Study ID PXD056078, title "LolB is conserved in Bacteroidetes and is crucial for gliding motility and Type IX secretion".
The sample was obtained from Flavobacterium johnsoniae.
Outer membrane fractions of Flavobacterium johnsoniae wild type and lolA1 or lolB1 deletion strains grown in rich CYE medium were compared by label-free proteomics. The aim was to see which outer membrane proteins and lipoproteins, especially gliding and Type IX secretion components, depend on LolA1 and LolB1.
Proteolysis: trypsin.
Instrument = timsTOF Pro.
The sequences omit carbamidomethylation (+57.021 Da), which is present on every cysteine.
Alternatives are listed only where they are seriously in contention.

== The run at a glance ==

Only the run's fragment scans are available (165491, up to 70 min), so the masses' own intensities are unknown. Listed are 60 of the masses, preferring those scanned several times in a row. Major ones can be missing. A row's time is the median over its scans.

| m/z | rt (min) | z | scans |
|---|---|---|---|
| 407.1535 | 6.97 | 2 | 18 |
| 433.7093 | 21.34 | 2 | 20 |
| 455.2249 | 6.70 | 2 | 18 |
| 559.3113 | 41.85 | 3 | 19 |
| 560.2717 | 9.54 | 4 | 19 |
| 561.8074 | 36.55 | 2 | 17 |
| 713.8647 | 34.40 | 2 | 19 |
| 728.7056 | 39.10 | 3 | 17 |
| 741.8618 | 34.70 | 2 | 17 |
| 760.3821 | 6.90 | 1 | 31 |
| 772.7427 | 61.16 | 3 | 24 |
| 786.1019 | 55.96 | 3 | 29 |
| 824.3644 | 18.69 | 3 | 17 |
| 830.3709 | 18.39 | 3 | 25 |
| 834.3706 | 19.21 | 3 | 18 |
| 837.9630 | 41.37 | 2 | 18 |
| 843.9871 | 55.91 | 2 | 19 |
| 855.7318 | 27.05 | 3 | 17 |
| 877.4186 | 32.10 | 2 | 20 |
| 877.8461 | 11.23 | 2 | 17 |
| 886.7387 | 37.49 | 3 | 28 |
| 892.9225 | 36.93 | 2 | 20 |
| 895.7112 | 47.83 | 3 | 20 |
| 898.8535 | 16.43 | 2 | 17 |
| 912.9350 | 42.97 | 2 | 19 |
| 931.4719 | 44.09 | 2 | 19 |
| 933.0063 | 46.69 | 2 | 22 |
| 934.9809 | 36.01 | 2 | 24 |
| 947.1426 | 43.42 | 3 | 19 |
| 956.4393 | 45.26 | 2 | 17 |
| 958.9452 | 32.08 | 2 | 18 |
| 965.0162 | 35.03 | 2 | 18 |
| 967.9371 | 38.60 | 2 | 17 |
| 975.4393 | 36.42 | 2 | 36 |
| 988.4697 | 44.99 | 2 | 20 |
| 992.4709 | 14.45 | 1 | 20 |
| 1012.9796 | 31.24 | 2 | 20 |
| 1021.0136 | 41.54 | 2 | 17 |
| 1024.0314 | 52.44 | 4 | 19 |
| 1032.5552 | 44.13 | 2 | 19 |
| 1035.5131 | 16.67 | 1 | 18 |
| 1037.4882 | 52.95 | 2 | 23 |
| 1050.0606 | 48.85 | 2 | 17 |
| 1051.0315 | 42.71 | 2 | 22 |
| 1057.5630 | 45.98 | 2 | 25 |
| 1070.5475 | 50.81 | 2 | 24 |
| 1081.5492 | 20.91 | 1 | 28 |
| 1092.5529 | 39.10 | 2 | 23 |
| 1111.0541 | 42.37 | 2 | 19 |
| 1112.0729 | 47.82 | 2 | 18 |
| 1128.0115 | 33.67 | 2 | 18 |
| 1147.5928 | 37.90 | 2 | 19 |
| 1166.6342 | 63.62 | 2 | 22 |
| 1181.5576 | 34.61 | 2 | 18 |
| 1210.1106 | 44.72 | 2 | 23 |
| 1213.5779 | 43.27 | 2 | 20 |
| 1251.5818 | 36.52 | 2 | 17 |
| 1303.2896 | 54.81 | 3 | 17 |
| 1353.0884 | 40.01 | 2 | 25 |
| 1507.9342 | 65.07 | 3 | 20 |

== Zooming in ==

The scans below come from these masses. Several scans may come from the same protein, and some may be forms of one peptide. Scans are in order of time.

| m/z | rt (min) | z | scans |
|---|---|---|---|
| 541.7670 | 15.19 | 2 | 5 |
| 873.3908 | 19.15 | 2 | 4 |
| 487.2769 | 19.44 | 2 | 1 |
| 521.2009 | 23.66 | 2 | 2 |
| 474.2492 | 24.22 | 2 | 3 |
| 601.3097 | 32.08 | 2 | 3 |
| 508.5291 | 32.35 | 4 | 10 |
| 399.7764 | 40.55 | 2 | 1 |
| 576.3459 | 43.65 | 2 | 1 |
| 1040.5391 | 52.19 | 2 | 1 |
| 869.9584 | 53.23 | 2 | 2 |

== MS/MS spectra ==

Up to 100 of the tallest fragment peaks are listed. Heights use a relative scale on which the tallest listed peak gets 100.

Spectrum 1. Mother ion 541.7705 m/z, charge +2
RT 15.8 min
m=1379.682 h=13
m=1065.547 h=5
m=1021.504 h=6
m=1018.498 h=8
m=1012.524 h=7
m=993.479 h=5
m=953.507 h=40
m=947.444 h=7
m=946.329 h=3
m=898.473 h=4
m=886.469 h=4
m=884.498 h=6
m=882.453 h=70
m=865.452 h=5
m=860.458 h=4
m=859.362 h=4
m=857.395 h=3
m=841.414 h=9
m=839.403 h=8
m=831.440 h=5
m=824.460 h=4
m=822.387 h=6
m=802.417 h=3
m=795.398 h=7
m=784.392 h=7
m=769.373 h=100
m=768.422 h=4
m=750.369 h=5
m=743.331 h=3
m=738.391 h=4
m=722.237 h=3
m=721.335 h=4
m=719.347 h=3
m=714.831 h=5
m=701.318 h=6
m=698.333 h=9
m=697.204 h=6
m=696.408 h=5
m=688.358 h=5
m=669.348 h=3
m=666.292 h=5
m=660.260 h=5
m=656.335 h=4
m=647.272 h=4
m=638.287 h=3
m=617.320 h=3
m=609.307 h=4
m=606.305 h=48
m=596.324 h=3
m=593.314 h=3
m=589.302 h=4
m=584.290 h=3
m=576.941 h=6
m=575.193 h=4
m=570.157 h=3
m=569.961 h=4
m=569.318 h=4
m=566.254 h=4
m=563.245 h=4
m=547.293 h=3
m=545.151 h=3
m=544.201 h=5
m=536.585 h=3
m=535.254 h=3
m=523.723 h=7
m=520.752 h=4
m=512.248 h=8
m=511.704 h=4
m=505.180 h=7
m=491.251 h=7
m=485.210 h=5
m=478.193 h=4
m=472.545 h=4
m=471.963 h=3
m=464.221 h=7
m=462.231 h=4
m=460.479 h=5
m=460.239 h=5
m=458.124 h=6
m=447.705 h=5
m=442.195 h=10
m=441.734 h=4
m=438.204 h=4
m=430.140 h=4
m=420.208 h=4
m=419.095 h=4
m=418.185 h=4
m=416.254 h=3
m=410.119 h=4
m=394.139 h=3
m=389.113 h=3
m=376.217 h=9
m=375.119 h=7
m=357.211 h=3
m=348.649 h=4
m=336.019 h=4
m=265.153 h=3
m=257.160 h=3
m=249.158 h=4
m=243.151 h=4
Match: AELYETTQK
Estimated confidence: 95%
Matched peaks: [(257.160, "y2-H2O"), (376.217, "y3"), (441.734, "y7++"), (460.239, "y4-NH3"), (606.305, "y5"), (769.373, "y6"), (882.453, "y7"), (993.479, "y8-H2O")]

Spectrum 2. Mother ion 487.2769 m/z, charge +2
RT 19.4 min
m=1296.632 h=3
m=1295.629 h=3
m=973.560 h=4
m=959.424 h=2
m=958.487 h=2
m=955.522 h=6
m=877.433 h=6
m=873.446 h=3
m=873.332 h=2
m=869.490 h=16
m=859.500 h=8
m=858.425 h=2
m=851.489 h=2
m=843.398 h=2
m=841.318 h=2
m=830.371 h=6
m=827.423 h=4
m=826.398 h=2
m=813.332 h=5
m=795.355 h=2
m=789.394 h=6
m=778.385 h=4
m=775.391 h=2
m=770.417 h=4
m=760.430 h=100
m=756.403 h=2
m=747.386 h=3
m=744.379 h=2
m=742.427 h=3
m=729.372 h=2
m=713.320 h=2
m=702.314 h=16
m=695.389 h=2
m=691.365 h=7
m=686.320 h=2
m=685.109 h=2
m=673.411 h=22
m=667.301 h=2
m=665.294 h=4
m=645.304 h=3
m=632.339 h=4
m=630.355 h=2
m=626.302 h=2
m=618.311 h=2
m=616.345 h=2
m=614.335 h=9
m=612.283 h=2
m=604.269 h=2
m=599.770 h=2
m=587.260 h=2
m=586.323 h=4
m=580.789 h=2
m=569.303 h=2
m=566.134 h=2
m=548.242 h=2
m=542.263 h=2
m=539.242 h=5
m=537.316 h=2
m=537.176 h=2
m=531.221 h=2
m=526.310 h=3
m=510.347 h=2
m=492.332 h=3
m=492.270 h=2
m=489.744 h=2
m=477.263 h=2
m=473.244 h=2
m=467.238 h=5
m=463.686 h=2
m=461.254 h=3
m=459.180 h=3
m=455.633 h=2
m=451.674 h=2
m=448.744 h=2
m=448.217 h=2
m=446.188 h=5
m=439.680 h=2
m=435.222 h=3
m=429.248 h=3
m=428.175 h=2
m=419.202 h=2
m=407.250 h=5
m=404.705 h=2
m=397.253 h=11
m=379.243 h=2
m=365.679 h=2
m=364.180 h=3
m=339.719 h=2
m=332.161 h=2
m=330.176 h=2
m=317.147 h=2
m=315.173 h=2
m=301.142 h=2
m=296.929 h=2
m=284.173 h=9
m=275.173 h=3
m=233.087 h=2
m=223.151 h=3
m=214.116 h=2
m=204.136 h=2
Match: NVSYIIHK
Estimated confidence: 99%
Matched peaks: [(214.116, "b2"), (284.173, "y2"), (379.243, "y3-H2O"), (397.253, "y3"), (510.347, "y4"), (673.411, "y5"), (742.427, "y6-H2O"), (760.430, "y6"), (859.500, "y7")]

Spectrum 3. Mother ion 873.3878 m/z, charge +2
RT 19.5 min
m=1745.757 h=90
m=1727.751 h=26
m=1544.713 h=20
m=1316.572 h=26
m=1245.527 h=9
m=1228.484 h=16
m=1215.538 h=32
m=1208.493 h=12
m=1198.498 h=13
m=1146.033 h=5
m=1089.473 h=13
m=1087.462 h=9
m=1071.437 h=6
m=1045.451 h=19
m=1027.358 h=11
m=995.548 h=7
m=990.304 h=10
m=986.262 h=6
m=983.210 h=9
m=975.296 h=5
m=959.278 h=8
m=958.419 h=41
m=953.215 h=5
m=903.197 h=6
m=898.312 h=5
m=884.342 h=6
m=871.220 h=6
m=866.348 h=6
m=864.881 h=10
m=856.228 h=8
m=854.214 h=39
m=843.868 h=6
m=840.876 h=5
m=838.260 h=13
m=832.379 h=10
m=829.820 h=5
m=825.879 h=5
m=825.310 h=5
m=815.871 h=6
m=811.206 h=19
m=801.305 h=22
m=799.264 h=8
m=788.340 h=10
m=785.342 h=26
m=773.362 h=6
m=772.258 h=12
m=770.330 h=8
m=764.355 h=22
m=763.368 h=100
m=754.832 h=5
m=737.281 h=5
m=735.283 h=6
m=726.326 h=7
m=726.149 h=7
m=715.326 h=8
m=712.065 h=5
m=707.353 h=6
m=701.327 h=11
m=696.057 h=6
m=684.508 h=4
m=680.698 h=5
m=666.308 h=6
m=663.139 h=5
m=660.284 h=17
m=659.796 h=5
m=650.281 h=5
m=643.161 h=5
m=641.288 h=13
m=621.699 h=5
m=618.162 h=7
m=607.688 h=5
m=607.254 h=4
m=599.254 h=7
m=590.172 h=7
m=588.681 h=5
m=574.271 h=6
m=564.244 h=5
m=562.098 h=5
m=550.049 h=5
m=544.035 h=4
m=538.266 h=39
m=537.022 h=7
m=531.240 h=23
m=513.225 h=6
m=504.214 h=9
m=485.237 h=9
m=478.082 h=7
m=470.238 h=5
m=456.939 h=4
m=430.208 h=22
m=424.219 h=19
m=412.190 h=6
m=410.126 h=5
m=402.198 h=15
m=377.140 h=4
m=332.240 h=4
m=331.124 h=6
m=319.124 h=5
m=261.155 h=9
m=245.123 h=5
Match: SDNLTQEQEYNYNK
Estimated confidence: 99%
Matched peaks: [(261.155, "y2"), (412.190, "b4-H2O"), (424.219, "y3"), (513.225, "b5-H2O"), (531.240, "b5"), (538.266, "y4"), (599.254, "y9-H2O++"), (641.288, "b6-H2O"), (650.281, "y10-NH3++"), (701.327, "y5"), (715.326, "y11++"), (770.330, "b7-H2O"), (788.340, "b7"), (864.881, "precursor-NH3++"), (958.419, "y7"), (1045.451, "b9"), (1087.462, "y8"), (1198.498, "y9-NH3"), (1208.493, "b10"), (1215.538, "y9"), (1316.572, "y10"), (1745.757, "precursor")]

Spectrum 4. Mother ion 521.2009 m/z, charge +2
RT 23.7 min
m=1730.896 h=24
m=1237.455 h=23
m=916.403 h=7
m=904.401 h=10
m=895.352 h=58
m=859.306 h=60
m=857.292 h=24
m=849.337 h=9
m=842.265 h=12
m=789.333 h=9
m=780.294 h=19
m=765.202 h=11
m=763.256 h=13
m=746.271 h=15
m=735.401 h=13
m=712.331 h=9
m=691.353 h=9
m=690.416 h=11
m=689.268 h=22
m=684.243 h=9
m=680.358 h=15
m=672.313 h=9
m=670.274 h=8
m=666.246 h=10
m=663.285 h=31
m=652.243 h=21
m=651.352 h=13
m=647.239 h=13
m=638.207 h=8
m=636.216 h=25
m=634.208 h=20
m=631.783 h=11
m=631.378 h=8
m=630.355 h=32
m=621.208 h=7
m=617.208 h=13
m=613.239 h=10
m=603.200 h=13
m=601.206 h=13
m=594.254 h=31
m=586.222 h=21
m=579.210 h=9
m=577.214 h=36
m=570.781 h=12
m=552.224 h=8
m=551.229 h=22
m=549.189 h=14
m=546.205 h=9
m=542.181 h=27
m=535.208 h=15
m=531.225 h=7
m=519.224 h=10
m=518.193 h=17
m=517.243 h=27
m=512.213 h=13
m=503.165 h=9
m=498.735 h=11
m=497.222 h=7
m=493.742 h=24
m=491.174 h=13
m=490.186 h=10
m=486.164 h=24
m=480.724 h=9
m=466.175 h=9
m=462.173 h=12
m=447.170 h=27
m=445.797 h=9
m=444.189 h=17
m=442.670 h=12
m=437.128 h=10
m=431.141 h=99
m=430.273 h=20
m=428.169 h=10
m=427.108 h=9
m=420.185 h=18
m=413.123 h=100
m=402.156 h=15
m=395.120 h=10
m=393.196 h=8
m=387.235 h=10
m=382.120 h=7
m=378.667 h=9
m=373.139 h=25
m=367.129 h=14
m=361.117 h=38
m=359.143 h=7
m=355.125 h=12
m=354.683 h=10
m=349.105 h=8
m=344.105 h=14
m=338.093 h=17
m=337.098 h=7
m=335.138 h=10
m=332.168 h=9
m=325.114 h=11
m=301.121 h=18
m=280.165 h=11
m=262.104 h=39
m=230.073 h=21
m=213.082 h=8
Match: DNMSFGQNE
Estimated confidence: 95%
Matched peaks: [(230.073, "b2"), (262.104, "y2"), (361.117, "b3"), (373.139, "y3-NH3"), (577.214, "b5-H2O"), (594.254, "y5"), (652.243, "b6"), (663.285, "y6-H2O"), (780.294, "b7")]

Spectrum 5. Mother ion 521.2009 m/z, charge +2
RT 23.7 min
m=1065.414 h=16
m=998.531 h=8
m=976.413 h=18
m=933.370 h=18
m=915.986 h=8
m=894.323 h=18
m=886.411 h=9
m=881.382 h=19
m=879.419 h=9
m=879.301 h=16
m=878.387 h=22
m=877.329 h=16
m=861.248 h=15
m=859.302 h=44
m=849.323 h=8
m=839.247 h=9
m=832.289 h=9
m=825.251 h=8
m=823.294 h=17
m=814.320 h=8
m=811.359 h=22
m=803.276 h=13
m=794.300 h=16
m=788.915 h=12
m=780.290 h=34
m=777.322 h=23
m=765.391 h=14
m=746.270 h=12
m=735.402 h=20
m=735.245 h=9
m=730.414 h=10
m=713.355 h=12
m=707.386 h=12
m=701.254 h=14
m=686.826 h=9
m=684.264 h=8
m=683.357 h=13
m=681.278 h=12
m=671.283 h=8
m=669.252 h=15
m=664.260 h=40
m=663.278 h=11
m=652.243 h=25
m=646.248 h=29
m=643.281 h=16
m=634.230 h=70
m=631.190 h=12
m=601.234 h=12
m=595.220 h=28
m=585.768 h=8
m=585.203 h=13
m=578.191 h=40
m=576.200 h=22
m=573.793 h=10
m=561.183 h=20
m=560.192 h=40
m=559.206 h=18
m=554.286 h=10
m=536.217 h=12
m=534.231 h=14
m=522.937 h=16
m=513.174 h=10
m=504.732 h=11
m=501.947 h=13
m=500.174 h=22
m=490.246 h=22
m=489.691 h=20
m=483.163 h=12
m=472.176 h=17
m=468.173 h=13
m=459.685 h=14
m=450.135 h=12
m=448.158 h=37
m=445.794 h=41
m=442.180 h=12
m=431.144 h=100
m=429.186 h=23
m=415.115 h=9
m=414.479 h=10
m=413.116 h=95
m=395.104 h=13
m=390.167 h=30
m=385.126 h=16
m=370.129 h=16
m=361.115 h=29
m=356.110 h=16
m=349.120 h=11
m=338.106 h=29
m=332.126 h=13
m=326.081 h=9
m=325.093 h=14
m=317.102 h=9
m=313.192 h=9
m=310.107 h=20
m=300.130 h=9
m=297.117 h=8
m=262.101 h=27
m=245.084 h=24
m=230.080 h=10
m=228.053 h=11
The same precursor as scan 4 and at about the same time. Recurring here: that scan's b2, b3, b6, b7 and y2.
Match: DNMSFGQNE
Estimated confidence: 95%
Matched peaks: [(230.080, "b2"), (262.101, "y2"), (300.130, "int. GQN"), (361.115, "b3"), (390.167, "y3"), (448.158, "b4"), (578.191, "b5-NH3"), (595.220, "b5"), (634.230, "b6-H2O"), (652.243, "b6"), (663.278, "y6-H2O"), (664.260, "y6-NH3"), (681.278, "y6"), (780.290, "b7"), (794.300, "y7-H2O"), (877.329, "b8-NH3")]

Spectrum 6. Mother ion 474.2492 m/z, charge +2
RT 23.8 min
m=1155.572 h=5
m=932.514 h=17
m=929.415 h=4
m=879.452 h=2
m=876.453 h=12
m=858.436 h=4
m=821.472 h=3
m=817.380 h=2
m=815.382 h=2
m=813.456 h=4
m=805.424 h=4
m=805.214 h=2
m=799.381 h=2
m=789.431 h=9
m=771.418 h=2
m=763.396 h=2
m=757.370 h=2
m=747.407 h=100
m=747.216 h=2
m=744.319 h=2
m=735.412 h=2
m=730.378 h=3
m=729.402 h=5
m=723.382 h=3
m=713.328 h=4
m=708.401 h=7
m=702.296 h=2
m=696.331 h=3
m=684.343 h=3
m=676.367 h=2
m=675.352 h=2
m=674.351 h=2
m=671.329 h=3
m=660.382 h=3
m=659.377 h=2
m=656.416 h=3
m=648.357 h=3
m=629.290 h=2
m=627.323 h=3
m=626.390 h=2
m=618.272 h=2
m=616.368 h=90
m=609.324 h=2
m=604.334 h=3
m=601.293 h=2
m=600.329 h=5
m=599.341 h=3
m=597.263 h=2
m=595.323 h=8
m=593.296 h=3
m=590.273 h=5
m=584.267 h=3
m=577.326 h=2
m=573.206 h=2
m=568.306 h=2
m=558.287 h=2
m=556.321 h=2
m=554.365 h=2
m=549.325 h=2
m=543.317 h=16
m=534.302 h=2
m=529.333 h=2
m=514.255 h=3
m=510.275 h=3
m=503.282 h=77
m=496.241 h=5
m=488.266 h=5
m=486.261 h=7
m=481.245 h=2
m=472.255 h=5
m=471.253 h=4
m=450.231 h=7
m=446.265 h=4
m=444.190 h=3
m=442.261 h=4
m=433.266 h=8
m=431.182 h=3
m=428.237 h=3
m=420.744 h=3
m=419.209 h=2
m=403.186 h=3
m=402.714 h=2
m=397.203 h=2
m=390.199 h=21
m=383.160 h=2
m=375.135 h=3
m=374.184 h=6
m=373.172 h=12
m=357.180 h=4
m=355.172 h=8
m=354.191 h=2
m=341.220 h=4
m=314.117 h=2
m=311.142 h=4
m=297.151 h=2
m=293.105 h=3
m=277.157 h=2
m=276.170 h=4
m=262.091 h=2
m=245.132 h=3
Match: AEMLLNEK
Estimated confidence: 99%
Matched peaks: [(245.132, "int. ML"), (314.117, "b3-H2O"), (341.220, "int. LLN"), (357.180, "int. LNE"), (373.172, "y3-NH3"), (390.199, "y3"), (486.261, "y4-NH3"), (503.282, "y4"), (599.341, "y5-NH3"), (616.368, "y5"), (729.402, "y6-H2O"), (730.378, "y6-NH3"), (747.407, "y6"), (858.436, "y7-H2O"), (876.453, "y7")]

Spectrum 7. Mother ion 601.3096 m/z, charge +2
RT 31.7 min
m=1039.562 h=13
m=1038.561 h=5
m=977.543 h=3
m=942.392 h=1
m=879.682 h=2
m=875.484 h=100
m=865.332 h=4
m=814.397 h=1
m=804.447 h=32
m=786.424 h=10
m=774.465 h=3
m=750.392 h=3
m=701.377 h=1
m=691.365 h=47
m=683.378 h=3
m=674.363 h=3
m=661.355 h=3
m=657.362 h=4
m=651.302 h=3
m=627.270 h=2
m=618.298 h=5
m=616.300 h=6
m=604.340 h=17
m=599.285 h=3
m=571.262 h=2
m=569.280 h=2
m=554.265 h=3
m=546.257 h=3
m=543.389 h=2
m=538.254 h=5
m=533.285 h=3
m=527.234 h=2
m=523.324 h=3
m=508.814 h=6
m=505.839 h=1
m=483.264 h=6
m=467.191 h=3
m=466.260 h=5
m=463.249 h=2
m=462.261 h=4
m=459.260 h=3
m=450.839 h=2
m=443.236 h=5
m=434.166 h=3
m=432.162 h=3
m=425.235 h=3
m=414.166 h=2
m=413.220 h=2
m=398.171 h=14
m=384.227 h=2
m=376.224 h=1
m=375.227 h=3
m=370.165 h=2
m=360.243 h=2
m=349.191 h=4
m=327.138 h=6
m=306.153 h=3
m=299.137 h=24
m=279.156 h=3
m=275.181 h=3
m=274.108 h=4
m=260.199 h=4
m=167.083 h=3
Match: YYALSAASDLK
Estimated confidence: 99%
Matched peaks: [(260.199, "y2"), (274.108, "int. ASD"), (299.137, "a2"), (327.138, "b2"), (375.227, "y3"), (398.171, "b3"), (462.261, "y4"), (533.285, "y5"), (604.340, "y6"), (651.302, "b6-H2O"), (691.365, "y7"), (786.424, "y8-H2O"), (804.447, "y8"), (875.484, "y9"), (1038.561, "y10")]

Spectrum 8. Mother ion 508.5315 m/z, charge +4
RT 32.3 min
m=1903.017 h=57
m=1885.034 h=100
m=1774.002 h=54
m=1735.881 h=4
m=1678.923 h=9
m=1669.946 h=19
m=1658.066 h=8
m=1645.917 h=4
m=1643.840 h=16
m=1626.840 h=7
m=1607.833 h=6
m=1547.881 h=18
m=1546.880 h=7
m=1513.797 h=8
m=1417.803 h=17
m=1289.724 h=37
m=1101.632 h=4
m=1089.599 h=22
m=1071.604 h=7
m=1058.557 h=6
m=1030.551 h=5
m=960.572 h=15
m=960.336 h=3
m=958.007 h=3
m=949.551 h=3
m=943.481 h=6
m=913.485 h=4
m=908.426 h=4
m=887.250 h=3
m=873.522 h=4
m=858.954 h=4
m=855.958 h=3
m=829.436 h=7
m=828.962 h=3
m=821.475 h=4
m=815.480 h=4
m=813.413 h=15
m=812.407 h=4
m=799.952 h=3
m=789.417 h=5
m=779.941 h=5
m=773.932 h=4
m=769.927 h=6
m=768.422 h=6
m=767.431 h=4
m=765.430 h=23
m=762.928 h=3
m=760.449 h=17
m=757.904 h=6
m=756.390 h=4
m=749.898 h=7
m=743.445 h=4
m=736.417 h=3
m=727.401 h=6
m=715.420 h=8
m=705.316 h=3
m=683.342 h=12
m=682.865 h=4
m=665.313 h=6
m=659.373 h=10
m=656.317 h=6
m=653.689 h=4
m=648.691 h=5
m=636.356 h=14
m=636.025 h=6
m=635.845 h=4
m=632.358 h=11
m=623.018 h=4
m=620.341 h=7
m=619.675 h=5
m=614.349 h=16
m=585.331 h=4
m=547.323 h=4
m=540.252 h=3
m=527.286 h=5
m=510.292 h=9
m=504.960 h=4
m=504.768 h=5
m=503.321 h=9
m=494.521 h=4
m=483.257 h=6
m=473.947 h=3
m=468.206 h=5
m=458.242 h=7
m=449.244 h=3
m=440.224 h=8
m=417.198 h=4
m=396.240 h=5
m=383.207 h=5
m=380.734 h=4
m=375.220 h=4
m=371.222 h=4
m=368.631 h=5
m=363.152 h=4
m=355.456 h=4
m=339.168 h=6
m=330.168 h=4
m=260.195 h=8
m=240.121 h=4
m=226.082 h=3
Match: unassigned

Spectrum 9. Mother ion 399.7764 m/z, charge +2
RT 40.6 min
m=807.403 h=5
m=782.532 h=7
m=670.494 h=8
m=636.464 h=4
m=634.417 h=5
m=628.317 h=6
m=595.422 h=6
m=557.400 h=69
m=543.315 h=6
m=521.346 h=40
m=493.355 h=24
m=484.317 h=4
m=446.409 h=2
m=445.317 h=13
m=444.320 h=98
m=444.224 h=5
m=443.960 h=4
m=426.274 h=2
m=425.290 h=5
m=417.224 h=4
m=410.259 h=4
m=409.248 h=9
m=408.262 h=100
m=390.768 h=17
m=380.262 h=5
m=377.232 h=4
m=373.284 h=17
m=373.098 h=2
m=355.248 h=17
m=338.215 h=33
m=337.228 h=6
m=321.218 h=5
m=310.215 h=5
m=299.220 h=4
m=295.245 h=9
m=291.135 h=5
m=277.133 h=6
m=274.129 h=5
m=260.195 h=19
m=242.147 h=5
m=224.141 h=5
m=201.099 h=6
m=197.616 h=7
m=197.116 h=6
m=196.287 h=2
Match: QLLALLK
Estimated confidence: 99%
Matched peaks: [(224.141, "b2-H2O"), (242.147, "b2"), (260.195, "y2"), (337.228, "b3-H2O"), (373.284, "y3"), (390.768, "precursor-H2O++"), (408.262, "b4-H2O"), (409.248, "b4-NH3"), (426.274, "b4"), (444.320, "y4"), (521.346, "b5-H2O"), (557.400, "y5"), (634.417, "b6-H2O"), (670.494, "y6")]

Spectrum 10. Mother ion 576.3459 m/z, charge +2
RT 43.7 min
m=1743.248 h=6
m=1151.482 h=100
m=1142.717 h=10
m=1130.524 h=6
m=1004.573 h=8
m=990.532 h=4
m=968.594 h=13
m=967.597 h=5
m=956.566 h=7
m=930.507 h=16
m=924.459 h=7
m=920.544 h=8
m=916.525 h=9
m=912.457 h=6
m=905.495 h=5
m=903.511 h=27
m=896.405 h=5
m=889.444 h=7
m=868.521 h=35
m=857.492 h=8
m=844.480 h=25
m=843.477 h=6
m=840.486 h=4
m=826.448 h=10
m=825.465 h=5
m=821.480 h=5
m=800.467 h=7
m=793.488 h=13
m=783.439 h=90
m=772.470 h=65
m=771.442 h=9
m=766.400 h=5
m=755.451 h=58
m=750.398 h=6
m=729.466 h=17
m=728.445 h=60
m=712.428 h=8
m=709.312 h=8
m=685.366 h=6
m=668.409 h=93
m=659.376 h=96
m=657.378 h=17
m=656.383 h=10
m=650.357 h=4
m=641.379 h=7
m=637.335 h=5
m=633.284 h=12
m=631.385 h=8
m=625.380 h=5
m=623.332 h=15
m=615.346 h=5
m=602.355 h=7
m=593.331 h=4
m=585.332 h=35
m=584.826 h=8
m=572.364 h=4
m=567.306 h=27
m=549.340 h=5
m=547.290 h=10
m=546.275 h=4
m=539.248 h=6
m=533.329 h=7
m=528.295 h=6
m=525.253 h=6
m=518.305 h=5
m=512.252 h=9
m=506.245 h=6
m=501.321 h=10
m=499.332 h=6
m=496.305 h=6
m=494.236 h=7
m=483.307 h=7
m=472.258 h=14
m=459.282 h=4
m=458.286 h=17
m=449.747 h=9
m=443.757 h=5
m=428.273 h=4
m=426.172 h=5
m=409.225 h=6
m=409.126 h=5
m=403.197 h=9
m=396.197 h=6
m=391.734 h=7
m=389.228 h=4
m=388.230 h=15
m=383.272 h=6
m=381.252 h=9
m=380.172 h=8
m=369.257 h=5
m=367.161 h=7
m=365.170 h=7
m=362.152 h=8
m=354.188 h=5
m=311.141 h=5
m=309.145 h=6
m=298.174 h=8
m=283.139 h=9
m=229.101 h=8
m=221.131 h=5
Match: SPVIVALPMPK
Estimated confidence: 90%
Matched peaks: [(472.258, "y4"), (496.305, "b5"), (549.340, "b6-H2O"), (585.332, "y5"), (656.383, "y6"), (755.451, "y7"), (868.521, "y8"), (967.597, "y9")]

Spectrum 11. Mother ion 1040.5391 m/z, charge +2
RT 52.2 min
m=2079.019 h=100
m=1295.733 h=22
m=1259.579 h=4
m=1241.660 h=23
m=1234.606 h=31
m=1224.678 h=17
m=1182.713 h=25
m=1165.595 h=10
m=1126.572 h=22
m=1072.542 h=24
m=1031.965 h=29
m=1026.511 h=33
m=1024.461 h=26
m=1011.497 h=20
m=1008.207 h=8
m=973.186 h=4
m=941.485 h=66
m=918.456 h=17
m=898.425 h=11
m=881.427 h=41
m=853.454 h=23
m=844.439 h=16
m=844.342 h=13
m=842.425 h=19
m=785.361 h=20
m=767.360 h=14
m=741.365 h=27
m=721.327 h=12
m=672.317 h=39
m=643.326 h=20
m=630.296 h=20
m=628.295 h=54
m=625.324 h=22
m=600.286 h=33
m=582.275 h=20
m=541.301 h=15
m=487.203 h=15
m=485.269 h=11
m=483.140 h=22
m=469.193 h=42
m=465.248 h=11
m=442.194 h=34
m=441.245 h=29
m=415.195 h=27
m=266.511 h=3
Match: ELEDLANLQLVTLYSSSGK
Estimated confidence: 90%
Matched peaks: [(469.193, "b4-H2O"), (487.203, "b4"), (582.275, "b5-H2O"), (600.286, "b5"), (628.295, "y6"), (741.365, "y7"), (767.360, "b7-H2O"), (785.361, "b7"), (842.425, "y8"), (881.427, "b8-NH3"), (941.485, "y9"), (1026.511, "b9"), (1165.595, "y11-NH3"), (1295.733, "y12")]

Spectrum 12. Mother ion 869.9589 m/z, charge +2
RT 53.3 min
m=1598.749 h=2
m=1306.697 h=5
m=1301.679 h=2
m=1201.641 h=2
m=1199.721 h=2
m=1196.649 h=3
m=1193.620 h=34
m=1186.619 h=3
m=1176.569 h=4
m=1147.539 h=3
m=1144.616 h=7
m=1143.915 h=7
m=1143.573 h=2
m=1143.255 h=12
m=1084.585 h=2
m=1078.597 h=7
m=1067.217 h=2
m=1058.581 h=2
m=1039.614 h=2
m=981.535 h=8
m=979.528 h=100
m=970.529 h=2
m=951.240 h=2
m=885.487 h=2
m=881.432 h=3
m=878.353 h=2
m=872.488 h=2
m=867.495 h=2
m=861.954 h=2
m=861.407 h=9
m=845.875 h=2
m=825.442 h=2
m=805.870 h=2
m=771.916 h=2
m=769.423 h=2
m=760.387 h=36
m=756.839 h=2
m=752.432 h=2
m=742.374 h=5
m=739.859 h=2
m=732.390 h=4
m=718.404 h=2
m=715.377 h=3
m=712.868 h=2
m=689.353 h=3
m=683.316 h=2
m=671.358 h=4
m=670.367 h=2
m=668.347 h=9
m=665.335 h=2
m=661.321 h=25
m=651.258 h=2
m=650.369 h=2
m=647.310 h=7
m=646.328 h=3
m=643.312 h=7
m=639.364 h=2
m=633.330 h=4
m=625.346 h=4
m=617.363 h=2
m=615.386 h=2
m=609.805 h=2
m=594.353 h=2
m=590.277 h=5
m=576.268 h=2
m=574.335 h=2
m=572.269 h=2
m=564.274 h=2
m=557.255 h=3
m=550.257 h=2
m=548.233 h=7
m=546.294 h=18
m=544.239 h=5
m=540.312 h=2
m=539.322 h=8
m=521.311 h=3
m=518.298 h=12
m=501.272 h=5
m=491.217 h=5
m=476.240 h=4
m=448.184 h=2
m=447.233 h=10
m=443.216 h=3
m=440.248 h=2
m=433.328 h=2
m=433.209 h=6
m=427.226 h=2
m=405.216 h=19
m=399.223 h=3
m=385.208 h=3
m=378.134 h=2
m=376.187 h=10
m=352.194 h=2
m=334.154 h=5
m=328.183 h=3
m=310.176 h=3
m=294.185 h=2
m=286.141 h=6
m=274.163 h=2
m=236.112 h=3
Match: VADFIDVPLTQVMYK
Estimated confidence: 99%
Matched peaks: [(286.141, "b3"), (310.176, "y2"), (376.187, "int. DFI"), (405.216, "a4"), (433.209, "b4"), (440.248, "int. PLTQ"), (491.217, "int. DFID"), (518.298, "a5"), (539.322, "int. PLTQV"), (546.294, "b5"), (643.312, "b6-H2O"), (661.321, "b6"), (668.347, "y5"), (732.390, "a7"), (742.374, "b7-H2O"), (760.387, "b7"), (970.529, "b9"), (979.528, "y8"), (1078.597, "y9"), (1193.620, "y10"), (1306.697, "y11")]

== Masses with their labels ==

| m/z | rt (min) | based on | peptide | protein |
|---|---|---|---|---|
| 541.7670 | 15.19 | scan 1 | AELYETTQK | DUF6377 domain-containing protein (A0A1M5MJG4) |
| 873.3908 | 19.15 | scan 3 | SDNLTQEQEYNYNK | DUF6377 domain-containing protein (A0A1M5MJG4) |
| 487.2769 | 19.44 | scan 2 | NVSYIIHK | Agmatine deiminase (A0A1M6V0T3) |
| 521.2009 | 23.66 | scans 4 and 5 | DNMSFGQNE | Uncharacterized membrane protein YiaA (A0A1M5KIB9) |
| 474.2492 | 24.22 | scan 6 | AEMLLNEK | Uncharacterized membrane protein YiaA (A0A1M5KIB9) |
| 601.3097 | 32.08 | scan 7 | YYALSAASDLK | DUF6377 domain-containing protein (A0A1M5MJG4) |
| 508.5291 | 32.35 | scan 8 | unknown | - |
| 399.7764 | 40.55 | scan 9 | QLLALLK | DUF6377 domain-containing protein (A0A1M5MJG4) |
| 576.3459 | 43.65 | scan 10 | SPVIVALPMPK | Agmatine deiminase (A0A1M6V0T3) |
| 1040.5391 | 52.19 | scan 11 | ELEDLANLQLVTLYSSSGK | DUF6377 domain-containing protein (A0A1M5MJG4) |
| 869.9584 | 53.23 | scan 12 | VADFIDVPLTQVMYK | Agmatine deiminase (A0A1M6V0T3) |

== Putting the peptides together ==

- Scans 1, 3, 7, 9 and 11: 5 peptides of DUF6377 domain-containing protein (SAMN05444388_104195, A0A1M5MJG4). These scans cover residues 65-78, 110-128, 214-220, 252-262 and 365-373 of its 556 residues.
- Scans 2, 10 and 12: 3 peptides of Agmatine deiminase (SAMN05444388_104171, A0A1M6V0T3). These scans cover residues 79-86, 132-146 and 263-273 of its 346 residues.
- Scans 4, 5 and 6: 2 peptides of Uncharacterized membrane protein YiaA (SAMN05444388_10379, A0A1M5KIB9). These scans cover residues 31-38 and 124-132 of its 132 residues.